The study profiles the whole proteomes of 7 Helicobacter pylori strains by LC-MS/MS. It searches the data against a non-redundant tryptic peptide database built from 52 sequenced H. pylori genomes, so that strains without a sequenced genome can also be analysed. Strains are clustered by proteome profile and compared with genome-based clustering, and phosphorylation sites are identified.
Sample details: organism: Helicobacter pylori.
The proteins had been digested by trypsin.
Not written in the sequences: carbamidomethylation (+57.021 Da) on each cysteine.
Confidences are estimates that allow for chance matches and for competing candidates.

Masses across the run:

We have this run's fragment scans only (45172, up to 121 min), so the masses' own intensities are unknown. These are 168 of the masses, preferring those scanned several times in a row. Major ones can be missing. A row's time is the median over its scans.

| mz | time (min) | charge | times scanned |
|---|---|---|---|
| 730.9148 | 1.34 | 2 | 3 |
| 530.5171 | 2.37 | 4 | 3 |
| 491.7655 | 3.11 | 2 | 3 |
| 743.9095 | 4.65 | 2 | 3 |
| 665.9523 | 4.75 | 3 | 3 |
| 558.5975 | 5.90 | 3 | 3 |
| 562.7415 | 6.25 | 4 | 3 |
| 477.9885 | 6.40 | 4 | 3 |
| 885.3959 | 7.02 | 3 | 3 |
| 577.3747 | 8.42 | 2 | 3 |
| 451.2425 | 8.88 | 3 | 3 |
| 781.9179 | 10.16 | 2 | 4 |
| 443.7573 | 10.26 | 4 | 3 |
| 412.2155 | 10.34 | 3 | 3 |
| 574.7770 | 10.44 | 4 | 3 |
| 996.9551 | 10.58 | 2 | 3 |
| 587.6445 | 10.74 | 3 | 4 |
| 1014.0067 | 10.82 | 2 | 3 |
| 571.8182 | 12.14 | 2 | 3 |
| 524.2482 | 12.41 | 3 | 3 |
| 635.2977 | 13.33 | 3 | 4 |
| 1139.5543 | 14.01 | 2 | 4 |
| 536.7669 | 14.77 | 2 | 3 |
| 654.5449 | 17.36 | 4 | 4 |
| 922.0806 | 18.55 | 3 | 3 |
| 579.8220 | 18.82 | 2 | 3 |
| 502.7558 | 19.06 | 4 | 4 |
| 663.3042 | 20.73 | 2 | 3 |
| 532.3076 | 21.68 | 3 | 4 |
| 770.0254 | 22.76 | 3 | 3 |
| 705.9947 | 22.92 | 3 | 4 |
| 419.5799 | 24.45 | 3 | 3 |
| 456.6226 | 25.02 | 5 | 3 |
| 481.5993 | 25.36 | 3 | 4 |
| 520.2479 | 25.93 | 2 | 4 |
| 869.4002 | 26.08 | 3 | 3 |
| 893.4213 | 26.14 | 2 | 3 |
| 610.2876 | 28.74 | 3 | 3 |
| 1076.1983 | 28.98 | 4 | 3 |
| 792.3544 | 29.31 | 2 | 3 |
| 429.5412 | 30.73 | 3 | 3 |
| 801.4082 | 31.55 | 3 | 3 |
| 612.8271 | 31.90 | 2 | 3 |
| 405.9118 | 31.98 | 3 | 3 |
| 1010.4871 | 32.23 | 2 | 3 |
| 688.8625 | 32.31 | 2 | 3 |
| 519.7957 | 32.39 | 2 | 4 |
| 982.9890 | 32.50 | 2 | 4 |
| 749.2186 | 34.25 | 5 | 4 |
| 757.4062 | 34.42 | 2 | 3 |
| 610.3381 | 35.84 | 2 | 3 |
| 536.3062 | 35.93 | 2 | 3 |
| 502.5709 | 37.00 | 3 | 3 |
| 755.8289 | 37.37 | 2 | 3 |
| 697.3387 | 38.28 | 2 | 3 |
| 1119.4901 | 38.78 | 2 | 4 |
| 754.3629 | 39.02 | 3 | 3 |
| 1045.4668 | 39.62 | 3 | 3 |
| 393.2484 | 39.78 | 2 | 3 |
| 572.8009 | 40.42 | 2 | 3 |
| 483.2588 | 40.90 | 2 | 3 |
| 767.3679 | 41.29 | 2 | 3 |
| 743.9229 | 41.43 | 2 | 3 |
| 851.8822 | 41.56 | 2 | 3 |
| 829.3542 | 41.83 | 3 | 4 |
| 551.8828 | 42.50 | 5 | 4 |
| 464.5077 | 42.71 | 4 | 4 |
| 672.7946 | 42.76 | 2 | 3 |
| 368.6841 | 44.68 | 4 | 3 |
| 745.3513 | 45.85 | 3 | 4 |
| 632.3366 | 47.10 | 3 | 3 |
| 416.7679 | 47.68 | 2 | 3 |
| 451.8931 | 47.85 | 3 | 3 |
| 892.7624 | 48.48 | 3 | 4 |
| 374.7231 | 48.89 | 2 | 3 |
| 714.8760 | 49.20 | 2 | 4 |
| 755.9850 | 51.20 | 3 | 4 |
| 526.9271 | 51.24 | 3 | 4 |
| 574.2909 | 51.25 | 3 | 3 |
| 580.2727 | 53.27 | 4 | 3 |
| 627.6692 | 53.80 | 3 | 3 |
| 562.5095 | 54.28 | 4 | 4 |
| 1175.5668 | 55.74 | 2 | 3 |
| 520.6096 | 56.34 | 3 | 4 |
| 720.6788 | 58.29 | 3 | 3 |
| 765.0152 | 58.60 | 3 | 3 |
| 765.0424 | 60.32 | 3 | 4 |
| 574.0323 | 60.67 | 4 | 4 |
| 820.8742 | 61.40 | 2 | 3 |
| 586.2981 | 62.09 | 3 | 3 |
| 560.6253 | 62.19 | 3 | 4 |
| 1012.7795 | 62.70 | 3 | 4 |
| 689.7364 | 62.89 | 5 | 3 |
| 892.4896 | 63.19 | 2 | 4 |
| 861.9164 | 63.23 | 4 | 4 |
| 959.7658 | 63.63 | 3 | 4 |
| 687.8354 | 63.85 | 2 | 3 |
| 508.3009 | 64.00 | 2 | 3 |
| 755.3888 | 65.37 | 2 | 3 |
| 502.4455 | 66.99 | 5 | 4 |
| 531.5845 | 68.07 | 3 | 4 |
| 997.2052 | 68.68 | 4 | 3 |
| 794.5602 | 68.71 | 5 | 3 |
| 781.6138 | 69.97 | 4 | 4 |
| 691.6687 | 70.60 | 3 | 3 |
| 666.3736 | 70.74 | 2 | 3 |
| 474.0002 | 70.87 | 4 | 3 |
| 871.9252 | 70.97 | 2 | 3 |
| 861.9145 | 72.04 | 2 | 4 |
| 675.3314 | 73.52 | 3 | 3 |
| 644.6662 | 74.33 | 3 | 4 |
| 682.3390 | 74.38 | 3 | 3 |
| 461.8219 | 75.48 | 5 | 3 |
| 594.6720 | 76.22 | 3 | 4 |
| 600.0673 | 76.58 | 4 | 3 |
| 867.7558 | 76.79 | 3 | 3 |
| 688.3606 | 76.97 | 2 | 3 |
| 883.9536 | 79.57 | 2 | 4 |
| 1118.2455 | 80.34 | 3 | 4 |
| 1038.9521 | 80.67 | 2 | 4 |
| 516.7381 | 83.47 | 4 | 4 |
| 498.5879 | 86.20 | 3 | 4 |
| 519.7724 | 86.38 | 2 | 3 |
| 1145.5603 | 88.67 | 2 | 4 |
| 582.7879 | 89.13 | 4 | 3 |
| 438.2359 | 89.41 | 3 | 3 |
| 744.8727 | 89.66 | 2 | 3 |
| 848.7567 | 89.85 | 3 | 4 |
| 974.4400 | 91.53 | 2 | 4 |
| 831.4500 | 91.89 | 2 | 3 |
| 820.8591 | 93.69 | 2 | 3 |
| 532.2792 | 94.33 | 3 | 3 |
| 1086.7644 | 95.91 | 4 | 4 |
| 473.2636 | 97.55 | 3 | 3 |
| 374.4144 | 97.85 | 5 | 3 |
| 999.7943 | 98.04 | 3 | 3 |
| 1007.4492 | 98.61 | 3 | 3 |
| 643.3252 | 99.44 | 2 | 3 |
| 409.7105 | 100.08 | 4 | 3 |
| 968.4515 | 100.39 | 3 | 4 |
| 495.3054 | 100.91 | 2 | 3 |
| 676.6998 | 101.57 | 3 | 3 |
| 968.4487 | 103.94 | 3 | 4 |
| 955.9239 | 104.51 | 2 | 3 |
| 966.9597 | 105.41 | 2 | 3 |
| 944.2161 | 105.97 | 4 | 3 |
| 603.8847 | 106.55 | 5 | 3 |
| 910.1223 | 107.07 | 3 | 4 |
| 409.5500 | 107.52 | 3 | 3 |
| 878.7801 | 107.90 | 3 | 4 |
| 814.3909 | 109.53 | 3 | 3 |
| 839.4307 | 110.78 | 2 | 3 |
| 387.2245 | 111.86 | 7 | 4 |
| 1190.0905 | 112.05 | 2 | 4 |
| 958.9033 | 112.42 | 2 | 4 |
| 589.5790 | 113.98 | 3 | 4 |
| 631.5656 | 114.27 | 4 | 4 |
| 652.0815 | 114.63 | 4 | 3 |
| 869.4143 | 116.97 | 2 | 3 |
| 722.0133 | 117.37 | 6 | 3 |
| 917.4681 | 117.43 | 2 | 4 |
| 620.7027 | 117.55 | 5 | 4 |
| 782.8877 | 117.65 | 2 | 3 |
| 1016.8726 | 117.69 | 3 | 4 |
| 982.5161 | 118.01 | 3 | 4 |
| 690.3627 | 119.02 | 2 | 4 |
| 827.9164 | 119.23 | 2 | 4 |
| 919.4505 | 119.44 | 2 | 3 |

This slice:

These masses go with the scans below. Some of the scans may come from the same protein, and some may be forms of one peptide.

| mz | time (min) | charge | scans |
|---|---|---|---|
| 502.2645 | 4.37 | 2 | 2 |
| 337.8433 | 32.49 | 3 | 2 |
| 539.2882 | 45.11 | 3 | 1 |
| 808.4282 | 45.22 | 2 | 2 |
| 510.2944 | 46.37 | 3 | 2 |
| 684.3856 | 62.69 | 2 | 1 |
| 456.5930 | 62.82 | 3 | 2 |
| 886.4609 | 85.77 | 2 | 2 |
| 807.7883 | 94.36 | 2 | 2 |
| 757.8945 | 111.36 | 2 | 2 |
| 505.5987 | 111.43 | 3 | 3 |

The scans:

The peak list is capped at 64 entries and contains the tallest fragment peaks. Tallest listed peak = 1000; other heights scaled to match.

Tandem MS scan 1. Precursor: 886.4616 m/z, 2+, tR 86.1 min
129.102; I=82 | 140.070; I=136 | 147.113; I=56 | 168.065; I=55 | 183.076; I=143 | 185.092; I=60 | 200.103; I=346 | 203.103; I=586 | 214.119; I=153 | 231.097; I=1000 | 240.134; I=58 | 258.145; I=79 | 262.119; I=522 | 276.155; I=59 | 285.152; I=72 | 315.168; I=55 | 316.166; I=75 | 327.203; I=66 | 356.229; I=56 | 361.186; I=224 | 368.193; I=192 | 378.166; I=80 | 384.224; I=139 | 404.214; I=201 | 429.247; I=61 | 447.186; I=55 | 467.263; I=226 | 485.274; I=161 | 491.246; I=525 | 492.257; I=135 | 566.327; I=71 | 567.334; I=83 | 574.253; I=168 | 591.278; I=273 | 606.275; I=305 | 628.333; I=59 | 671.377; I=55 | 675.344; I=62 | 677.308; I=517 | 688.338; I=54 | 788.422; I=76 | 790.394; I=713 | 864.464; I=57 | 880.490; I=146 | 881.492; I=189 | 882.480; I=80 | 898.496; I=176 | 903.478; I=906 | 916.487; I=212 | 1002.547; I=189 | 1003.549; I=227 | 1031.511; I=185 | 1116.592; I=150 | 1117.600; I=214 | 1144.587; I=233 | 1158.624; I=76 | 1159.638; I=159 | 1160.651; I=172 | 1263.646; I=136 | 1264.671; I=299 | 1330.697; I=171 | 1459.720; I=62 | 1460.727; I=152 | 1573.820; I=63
Peak annotations: 129.102 [y1-18] | 147.113 [y1] | 183.076 [b2-17] | 200.103 [b2] | 258.145 [y2-18] | 276.155 [y2] | 628.333 [b6] | 675.344 [y5] | 788.422 [y6] | 916.487 [y7] | 1031.511 [y8] | 1144.587 [y9] | 1330.697 [y11] | 1459.720 [y12]
Ranked matches:
1) AQIESVLDQLNEREK | 0.90
Source protein: RNA polymerase sigma factor RpoD (rpoD, Q9ZMY3)

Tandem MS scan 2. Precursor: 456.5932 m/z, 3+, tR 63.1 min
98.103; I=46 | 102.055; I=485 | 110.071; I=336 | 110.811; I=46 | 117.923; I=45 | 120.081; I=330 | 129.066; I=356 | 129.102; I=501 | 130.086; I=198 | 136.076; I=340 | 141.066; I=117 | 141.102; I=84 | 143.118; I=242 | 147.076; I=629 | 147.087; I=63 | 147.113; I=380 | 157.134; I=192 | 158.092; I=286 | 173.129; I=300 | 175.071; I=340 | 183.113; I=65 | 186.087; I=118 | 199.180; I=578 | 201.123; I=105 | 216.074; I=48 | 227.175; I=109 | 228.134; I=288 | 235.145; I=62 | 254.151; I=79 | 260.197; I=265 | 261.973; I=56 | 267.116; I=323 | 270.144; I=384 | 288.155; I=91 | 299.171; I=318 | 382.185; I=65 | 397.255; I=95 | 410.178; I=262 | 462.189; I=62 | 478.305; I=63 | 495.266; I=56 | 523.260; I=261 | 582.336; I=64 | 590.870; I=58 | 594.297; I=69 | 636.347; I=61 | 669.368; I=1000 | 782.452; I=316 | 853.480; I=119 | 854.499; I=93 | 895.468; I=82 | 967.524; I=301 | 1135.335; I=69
Peak annotations: 110.071 [imm H] | 129.102 [y1-18] | 130.086 [y1-17] | 147.076 [a2] | 147.113 [y1] | 175.071 [b2] | 260.197 [y2] | 270.144 [b3-18] | 288.155 [b3] | 299.171 [internal-INA] | 397.255 [y3] | 410.178 [internal-SNAH] | 582.336 [y5] | 669.368 [y6] | 782.452 [y7] | 853.480 [y8] | 967.524 [y9]
Ranked matches:
1) SSLINALSNAHLK | 0.99
Source protein: Fe(2+) transporter FeoB (feoB, O25396)

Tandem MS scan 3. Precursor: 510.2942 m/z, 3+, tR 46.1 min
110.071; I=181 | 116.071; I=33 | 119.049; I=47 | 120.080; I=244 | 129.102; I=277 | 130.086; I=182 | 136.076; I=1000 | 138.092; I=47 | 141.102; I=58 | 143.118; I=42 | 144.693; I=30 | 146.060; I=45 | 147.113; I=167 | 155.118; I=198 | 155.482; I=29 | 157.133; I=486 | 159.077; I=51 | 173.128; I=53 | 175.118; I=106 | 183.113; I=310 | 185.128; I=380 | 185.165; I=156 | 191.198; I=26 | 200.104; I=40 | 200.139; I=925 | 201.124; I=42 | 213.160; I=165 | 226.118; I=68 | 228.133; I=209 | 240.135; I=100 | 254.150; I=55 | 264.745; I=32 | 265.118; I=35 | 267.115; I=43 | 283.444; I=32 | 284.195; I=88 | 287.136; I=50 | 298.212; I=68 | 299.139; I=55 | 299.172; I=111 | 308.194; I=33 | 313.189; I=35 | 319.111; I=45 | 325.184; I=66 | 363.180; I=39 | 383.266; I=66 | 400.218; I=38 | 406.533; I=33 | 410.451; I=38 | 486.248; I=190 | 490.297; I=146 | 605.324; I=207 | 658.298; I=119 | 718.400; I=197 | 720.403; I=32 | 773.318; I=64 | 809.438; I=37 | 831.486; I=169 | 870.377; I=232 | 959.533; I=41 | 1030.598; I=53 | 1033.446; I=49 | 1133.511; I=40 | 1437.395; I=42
Peak annotations: 129.102 [y1-18] | 130.086 [y1-17] | 147.113 [y1] | 200.139 [a2] | 228.133 [b2] | 287.136 [internal-SAQ] | 298.212 [internal-LAL] | 299.172 [b3] | 400.218 [internal-LSAQ] | 490.297 [y4] | 605.324 [y5] | 718.400 [y6] | 831.486 [y7] | 1030.598 [y9]
Ranked matches:
1) NLALSAQLLDTNKK | 0.99
Source protein: Fe(2+) transporter FeoB (feoB, O25396)

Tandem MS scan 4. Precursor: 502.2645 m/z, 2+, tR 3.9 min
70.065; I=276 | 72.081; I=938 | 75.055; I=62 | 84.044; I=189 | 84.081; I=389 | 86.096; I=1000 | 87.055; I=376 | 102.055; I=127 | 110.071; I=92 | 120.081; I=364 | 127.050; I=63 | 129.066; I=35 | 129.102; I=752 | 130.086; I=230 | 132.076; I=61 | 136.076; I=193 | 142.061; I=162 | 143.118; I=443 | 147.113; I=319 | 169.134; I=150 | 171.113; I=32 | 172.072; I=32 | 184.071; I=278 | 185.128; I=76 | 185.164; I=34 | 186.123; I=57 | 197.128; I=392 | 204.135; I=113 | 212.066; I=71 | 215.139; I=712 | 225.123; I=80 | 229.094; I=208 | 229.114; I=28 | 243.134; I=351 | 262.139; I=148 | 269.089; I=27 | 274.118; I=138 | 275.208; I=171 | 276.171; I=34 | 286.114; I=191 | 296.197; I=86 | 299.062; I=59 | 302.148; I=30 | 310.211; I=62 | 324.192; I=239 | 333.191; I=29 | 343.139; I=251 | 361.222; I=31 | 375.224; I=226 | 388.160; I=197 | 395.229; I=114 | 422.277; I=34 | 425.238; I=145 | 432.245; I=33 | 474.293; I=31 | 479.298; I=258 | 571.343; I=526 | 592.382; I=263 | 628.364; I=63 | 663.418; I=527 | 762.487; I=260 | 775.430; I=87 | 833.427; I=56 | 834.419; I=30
Peak annotations: 70.065 [imm P] | 72.081 [imm V] | 84.081 [imm K-17] | 86.096 [imm L/I] | 87.055 [imm N] | 120.081 [imm F] | 129.102 [y1-18] | 130.086 [y1-17] | 147.113 [y1] | 172.072 [b2] | 186.123 [y2-18] | 204.135 [y2] | 212.066 [b3-17] | 229.094 [b3] | 302.148 [internal-GFP] | 310.211 [internal-PVL] | 425.238 [internal-PVLD] | 432.245 [y4] | 628.364 [y6] | 775.430 [y7]
Ranked matches:
1) GNGFPVLDGK | 0.80
Source protein: SabA N-terminal extracellular adhesion domain-containing protein (C2R92_08435, A0A2T6SJA4), if the peptide is right
Apparently also in the isolation window: ELVALGFKK, charge 2, m/z 502.81; its peaks: 243.134 [b2] | 275.208 [y2] | 422.277 [y3] | 479.298 [y4] | 592.382 [y5] | 663.418 [y6] | 762.487 [y7]

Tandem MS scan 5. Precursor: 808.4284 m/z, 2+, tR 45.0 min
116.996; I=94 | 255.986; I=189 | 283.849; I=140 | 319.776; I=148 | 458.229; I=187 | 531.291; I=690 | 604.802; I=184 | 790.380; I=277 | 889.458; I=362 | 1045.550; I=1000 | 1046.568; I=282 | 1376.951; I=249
Peak annotations: 458.229 [b4] | 531.291 [y5] | 889.458 [y8] | 1045.550 [y10]
Ranked matches:
1) LSQELGVVCVPTSAR | 0.90
Source protein: a variant or close relative of Fe(2+) transporter FeoB (feoB, O25396)

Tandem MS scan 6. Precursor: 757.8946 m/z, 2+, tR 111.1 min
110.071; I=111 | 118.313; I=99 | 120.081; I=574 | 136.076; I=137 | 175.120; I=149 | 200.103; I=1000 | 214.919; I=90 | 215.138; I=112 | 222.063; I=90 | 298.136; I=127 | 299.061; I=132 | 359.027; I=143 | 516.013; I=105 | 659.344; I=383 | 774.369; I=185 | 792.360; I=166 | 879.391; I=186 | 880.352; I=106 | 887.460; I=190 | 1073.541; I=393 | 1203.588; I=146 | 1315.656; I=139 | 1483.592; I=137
Relative to scan 1, this peptide measures about 257.13 Da lighter. Recurring here: that scan's b2. Shifted by that mass: that scan's y7 to 659.344 (y5 here), y8 to 774.369 (y6 here), y9 to 887.460 (y7 here), y11 to 1073.541 (y9 here).
Peak annotations: 175.120 [y1] | 200.103 [b2] | 659.344 [y5] | 774.369 [y6] | 887.460 [y7] | 1073.541 [y9]
Ranked matches:
1) AQIESVLDQLNER | 0.99
Source protein: RNA polymerase sigma factor RpoD (rpoD, Q9ZMY3)

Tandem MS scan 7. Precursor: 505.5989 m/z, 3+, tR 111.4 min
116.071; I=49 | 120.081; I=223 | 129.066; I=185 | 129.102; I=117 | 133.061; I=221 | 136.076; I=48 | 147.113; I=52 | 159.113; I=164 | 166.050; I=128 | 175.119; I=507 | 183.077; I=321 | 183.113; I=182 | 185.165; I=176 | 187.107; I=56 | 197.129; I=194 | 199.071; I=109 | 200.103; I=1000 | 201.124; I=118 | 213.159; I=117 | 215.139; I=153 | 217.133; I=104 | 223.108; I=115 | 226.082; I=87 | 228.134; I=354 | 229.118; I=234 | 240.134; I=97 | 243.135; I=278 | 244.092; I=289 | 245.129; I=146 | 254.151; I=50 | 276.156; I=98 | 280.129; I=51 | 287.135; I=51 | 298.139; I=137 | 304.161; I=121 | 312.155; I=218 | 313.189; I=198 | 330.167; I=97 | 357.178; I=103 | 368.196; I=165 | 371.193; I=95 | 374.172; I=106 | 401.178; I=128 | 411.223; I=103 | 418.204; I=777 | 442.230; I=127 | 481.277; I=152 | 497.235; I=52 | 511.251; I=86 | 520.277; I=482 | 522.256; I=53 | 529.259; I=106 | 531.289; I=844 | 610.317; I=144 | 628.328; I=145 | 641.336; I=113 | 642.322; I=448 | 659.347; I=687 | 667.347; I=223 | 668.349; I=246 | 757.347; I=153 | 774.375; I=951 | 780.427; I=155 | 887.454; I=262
Same neutral mass as scan 6, at another charge and at about the same time. The peaks in common include scan 6's b2, y1, y5, y6 and y7.
Peak annotations: 159.113 [internal-SV-28] | 175.119 [y1] | 183.077 [b2-17] | 185.165 [internal-VL-28] | 187.107 [internal-SV] | 200.103 [b2] | 201.124 [internal-LD-28] | 213.159 [internal-VL] | 215.139 [internal-IE-28] | 228.134 [internal-LN] | 229.118 [internal-LD] | 243.135 [internal-IE] | 244.092 [internal-DQ] | 287.135 [y2-17] | 304.161 [y2] | 312.155 [internal-IES-18] | 313.189 [b3] | 330.167 [internal-IES] | 357.178 [internal-LDQ] | 371.193 [internal-QIE] | 401.178 [y3-17] | 418.204 [y3] | 442.230 [b4] | 511.251 [b5-18] | 529.259 [b5] | 531.289 [y4] | 610.317 [b6-18] | 628.328 [b6] | 641.336 [y5-18] | 642.322 [y5-17] | 659.347 [y5] | 757.347 [y6-17] | 774.375 [y6] | 887.454 [y7]
Ranked matches:
1) AQIESVLDQLNER | 0.99
Source protein: RNA polymerase sigma factor RpoD (rpoD, Q9ZMY3)

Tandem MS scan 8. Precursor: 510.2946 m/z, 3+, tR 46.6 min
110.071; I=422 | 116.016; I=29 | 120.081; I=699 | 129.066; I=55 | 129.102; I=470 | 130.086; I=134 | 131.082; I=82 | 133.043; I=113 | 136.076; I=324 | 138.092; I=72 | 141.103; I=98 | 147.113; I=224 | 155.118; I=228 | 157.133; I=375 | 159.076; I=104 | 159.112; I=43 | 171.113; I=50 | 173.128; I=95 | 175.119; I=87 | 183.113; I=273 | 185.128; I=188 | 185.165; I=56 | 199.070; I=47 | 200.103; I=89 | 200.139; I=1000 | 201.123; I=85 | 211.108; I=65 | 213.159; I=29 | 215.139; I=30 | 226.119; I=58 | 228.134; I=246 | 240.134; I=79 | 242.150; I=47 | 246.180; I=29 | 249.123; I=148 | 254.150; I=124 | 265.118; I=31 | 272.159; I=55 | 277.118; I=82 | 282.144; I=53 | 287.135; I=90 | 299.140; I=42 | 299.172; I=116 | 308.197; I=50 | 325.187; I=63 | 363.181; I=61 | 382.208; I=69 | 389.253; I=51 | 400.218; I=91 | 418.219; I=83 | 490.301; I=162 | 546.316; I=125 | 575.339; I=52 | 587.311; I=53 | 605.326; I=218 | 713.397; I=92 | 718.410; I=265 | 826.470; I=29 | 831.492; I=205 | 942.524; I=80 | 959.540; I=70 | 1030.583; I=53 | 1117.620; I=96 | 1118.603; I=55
Same precursor as scan 3. Shared peaks include that scan's b2, b3, y1, y4, y5, y6, y7 and y9.
Peak annotations: 129.102 [y1-18] | 130.086 [y1-17] | 147.113 [y1] | 200.139 [a2] | 211.108 [b2-17] | 228.134 [b2] | 254.150 [internal-ALS-18] | 272.159 [internal-ALS] | 282.144 [b3-17] | 287.135 [internal-SAQ] | 299.172 [b3] | 389.253 [y3] | 400.218 [internal-LSAQ] | 490.301 [y4] | 587.311 [y5-18] | 605.326 [y5] | 718.410 [y6] | 831.492 [y7] | 942.524 [y8-17] | 1030.583 [y9] | 1117.620 [y10]
Ranked matches:
1) NLALSAQLLDTNKK | 0.99
Source protein: Fe(2+) transporter FeoB (feoB, O25396)

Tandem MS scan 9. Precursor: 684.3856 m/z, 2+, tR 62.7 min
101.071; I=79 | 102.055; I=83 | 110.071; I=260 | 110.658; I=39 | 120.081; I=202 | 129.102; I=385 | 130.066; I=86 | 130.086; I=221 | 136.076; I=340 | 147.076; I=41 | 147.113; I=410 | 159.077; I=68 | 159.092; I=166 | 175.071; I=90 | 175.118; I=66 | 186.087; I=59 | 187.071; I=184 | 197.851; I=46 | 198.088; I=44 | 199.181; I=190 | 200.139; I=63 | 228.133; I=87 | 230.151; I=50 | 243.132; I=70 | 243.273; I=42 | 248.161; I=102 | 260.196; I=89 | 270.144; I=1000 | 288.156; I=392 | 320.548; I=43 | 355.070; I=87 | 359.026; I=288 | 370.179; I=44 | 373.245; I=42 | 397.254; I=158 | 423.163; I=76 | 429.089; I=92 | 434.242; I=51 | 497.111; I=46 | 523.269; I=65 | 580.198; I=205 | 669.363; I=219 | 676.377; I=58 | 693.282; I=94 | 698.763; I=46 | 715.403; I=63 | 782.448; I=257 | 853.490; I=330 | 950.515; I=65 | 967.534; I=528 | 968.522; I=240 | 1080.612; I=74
The same neutral mass as scan 2, in a different charge state and at about the same time. Recurring here: scan 2's b3, y1, y2, y3, y6, y7, y8 and y9.
Peak annotations: 110.071 [imm H] | 129.102 [y1-18] | 130.086 [y1-17] | 147.076 [a2] | 147.113 [y1] | 175.071 [b2] | 186.087 [internal-NA] | 200.139 [internal-IN-28] | 228.133 [internal-IN] | 260.196 [y2] | 270.144 [b3-18] | 288.156 [b3] | 397.254 [y3] | 669.363 [y6] | 782.448 [y7] | 853.490 [y8] | 950.515 [y9-17] | 967.534 [y9] | 1080.612 [y10]
Ranked matches:
1) SSLINALSNAHLK | 0.99
Source protein: Fe(2+) transporter FeoB (feoB, O25396)

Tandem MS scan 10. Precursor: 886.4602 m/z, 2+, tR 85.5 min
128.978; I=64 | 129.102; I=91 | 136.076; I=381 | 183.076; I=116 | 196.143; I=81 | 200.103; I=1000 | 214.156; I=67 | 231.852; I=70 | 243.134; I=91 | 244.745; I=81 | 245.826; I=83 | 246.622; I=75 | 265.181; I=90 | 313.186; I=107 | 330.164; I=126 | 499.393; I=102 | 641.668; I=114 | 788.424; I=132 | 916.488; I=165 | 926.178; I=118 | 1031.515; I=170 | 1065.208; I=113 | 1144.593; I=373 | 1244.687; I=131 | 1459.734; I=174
Same precursor as scan 1. The peaks in common include that scan's b2, y6, y7, y8, y9 and y12.
Peak annotations: 129.102 [y1-18] | 183.076 [b2-17] | 200.103 [b2] | 243.134 [internal-IE] | 313.186 [b3] | 330.164 [internal-IES] | 788.424 [y6] | 916.488 [y7] | 1031.515 [y8] | 1144.593 [y9] | 1459.734 [y12]
Ranked matches:
1) AQIESVLDQLNEREK | 0.90
Source protein: RNA polymerase sigma factor RpoD (rpoD, Q9ZMY3)

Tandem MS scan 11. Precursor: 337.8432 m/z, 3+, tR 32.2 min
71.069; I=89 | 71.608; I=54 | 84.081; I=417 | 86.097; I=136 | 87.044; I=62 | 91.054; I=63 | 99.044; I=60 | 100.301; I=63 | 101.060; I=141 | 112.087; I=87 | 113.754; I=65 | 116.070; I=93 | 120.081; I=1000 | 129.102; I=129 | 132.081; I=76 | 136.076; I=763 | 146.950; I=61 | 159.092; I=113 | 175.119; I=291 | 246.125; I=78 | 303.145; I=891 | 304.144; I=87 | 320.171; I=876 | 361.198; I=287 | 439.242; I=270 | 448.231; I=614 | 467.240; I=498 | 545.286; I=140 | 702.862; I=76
Peak annotations: 112.087 [imm R-17] | 120.081 [imm F] | 136.076 [imm Y] | 159.092 [imm W] | 175.119 [y1] | 303.145 [b2-17] | 320.171 [b2] | 361.198 [y2] | 439.242 [a3] | 448.231 [y3] | 467.240 [b3] | 545.286 [y4]
Ranked matches:
1) YRFPSWR | 0.99
Source protein: Fe(2+) transporter FeoB (feoB, O25396)

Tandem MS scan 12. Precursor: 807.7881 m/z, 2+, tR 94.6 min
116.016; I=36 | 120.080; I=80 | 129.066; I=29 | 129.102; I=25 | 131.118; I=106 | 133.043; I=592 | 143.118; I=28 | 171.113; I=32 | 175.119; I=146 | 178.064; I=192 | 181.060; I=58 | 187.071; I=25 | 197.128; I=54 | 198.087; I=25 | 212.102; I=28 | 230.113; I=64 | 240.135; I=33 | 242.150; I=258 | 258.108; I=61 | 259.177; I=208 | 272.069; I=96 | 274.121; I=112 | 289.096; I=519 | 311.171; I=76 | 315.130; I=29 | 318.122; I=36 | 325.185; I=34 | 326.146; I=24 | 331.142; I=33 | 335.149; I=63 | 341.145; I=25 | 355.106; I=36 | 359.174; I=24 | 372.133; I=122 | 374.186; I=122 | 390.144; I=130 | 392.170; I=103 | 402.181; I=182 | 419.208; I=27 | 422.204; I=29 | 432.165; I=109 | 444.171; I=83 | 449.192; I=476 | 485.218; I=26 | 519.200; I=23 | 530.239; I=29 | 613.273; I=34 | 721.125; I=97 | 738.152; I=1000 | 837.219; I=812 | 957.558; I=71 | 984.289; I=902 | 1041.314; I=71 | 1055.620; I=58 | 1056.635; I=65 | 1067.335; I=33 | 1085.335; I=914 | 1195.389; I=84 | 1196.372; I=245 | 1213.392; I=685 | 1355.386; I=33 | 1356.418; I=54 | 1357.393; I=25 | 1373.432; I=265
Peak annotations: none
Ranked matches: no reliable match

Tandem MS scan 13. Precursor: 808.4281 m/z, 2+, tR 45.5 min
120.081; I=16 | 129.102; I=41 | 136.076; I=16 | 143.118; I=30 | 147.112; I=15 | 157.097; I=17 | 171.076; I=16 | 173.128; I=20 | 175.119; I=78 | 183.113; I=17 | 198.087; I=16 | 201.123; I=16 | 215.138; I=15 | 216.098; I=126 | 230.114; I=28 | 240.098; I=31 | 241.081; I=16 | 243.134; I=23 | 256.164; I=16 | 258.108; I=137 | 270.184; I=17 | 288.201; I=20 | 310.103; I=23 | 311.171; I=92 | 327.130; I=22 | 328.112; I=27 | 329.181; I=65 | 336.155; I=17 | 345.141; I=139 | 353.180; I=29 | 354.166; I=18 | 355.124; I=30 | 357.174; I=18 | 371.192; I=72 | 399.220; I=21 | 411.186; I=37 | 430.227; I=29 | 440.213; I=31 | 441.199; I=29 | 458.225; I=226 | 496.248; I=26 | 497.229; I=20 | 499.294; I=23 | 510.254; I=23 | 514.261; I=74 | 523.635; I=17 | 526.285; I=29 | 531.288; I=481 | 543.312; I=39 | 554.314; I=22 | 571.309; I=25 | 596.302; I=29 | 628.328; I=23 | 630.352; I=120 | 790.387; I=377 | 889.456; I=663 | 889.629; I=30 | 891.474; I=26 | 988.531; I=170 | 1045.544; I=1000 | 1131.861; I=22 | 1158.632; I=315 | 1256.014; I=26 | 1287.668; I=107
Same precursor as scan 5. The peaks in common include scan 5's b4, y5, y8 and y10.
Peak annotations: 129.102 [internal-GV-28] | 157.097 [internal-GV] | 173.128 [a2] | 175.119 [y1] | 183.113 [b2-18] | 198.087 [internal-SQ-18] | 201.123 [b2] | 215.138 [internal-EL-28] | 216.098 [internal-SQ] | 230.114 [internal-QE-28] | 240.098 [internal-QE-18] | 243.134 [internal-EL] | 256.164 [internal-GVV] | 258.108 [internal-QE] | 311.171 [b3-18] | 327.130 [internal-SQE-18] | 329.181 [b3] | 345.141 [internal-SQE] | 353.180 [internal-QEL-18] | 357.174 [internal-PTSA] | 371.192 [internal-QEL] | 430.227 [a4] | 440.213 [b4-18] | 441.199 [b4-17] | 458.225 [b4] | 514.261 [y5-17] | 531.288 [y5] | 543.312 [a5] | 571.309 [b5] | 628.328 [b6] | 630.352 [y6] | 790.387 [y7] | 889.456 [y8] | 988.531 [y9] | 1045.544 [y10] | 1158.632 [y11] | 1287.668 [y12]
Ranked matches:
1) LSQELGVVCVPTSAR | 0.99
Source protein: a variant or close relative of Fe(2+) transporter FeoB (feoB, O25396)

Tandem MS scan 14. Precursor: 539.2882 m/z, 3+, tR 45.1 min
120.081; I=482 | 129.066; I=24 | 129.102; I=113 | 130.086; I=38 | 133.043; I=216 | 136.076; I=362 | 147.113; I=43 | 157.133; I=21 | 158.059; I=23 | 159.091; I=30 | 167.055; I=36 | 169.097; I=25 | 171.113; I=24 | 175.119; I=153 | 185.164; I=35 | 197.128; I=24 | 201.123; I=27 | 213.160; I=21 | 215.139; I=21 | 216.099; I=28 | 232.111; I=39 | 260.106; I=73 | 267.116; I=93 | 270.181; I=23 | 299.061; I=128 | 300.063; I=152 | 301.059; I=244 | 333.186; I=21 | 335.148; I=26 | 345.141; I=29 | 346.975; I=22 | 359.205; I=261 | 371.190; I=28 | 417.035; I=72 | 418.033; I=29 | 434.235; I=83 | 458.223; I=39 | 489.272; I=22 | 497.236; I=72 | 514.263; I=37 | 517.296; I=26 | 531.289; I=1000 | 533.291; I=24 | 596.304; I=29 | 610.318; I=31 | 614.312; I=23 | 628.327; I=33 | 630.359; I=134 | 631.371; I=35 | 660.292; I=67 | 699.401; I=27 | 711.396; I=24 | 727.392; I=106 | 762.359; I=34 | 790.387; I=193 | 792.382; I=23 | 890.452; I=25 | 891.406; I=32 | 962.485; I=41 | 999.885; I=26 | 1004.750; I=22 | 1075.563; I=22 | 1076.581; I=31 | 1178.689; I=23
Same neutral mass as scan 13, at another charge and at about the same time. Shared peaks include scan 13's b2, b4, b6, y1, y5, y6 and y7.
Peak annotations: 133.043 [imm C(cam)] | 175.119 [y1] | 201.123 [b2] | 270.181 [internal-LGV] | 333.186 [y3] | 345.141 [internal-SQE] | 371.190 [internal-QEL] | 434.235 [y4] | 458.223 [b4] | 514.263 [y5-17] | 531.289 [y5] | 533.291 [p-18^3] | 610.318 [b6-18] | 628.327 [b6] | 630.359 [y6] | 699.401 [a7] | 727.392 [b7] | 790.387 [y7]
Ranked matches:
1) LSQELGVVCVPTSAR | 0.99
Source protein: a variant or close relative of Fe(2+) transporter FeoB (feoB, O25396)

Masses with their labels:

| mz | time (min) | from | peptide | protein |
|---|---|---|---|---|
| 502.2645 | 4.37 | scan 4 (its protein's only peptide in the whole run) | GNGFPVLDGK (uncertain) | SabA N-terminal extracellular adhesion domain-containing protein (A0A2T6SJA4), if the peptide is right (rests on one peptide) |
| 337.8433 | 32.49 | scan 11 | YRFPSWR | feoB |
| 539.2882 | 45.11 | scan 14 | LSQELGVVCVPTSAR | a variant or close relative of feoB |
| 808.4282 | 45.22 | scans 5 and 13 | LSQELGVVCVPTSAR | a variant or close relative of feoB |
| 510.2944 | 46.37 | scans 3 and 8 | NLALSAQLLDTNKK | feoB |
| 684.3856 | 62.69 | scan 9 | SSLINALSNAHLK | feoB |
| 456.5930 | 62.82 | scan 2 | SSLINALSNAHLK | feoB |
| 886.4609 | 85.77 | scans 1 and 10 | AQIESVLDQLNEREK | rpoD |
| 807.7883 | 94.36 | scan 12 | no label | - |
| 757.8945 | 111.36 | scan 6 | AQIESVLDQLNER | rpoD |
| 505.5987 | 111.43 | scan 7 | AQIESVLDQLNER | rpoD |

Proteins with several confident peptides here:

- Scans 1, 6, 7 and 10: 2 peptides of RNA polymerase sigma factor RpoD (rpoD, Q9ZMY3). These scans cover residues 609-623 of its 681 residues.
- Scans 2, 3, 5, 8, 9, 11, 13 and 14: 4 peptides of Fe(2+) transporter FeoB (feoB, O25396) or of its close relatives.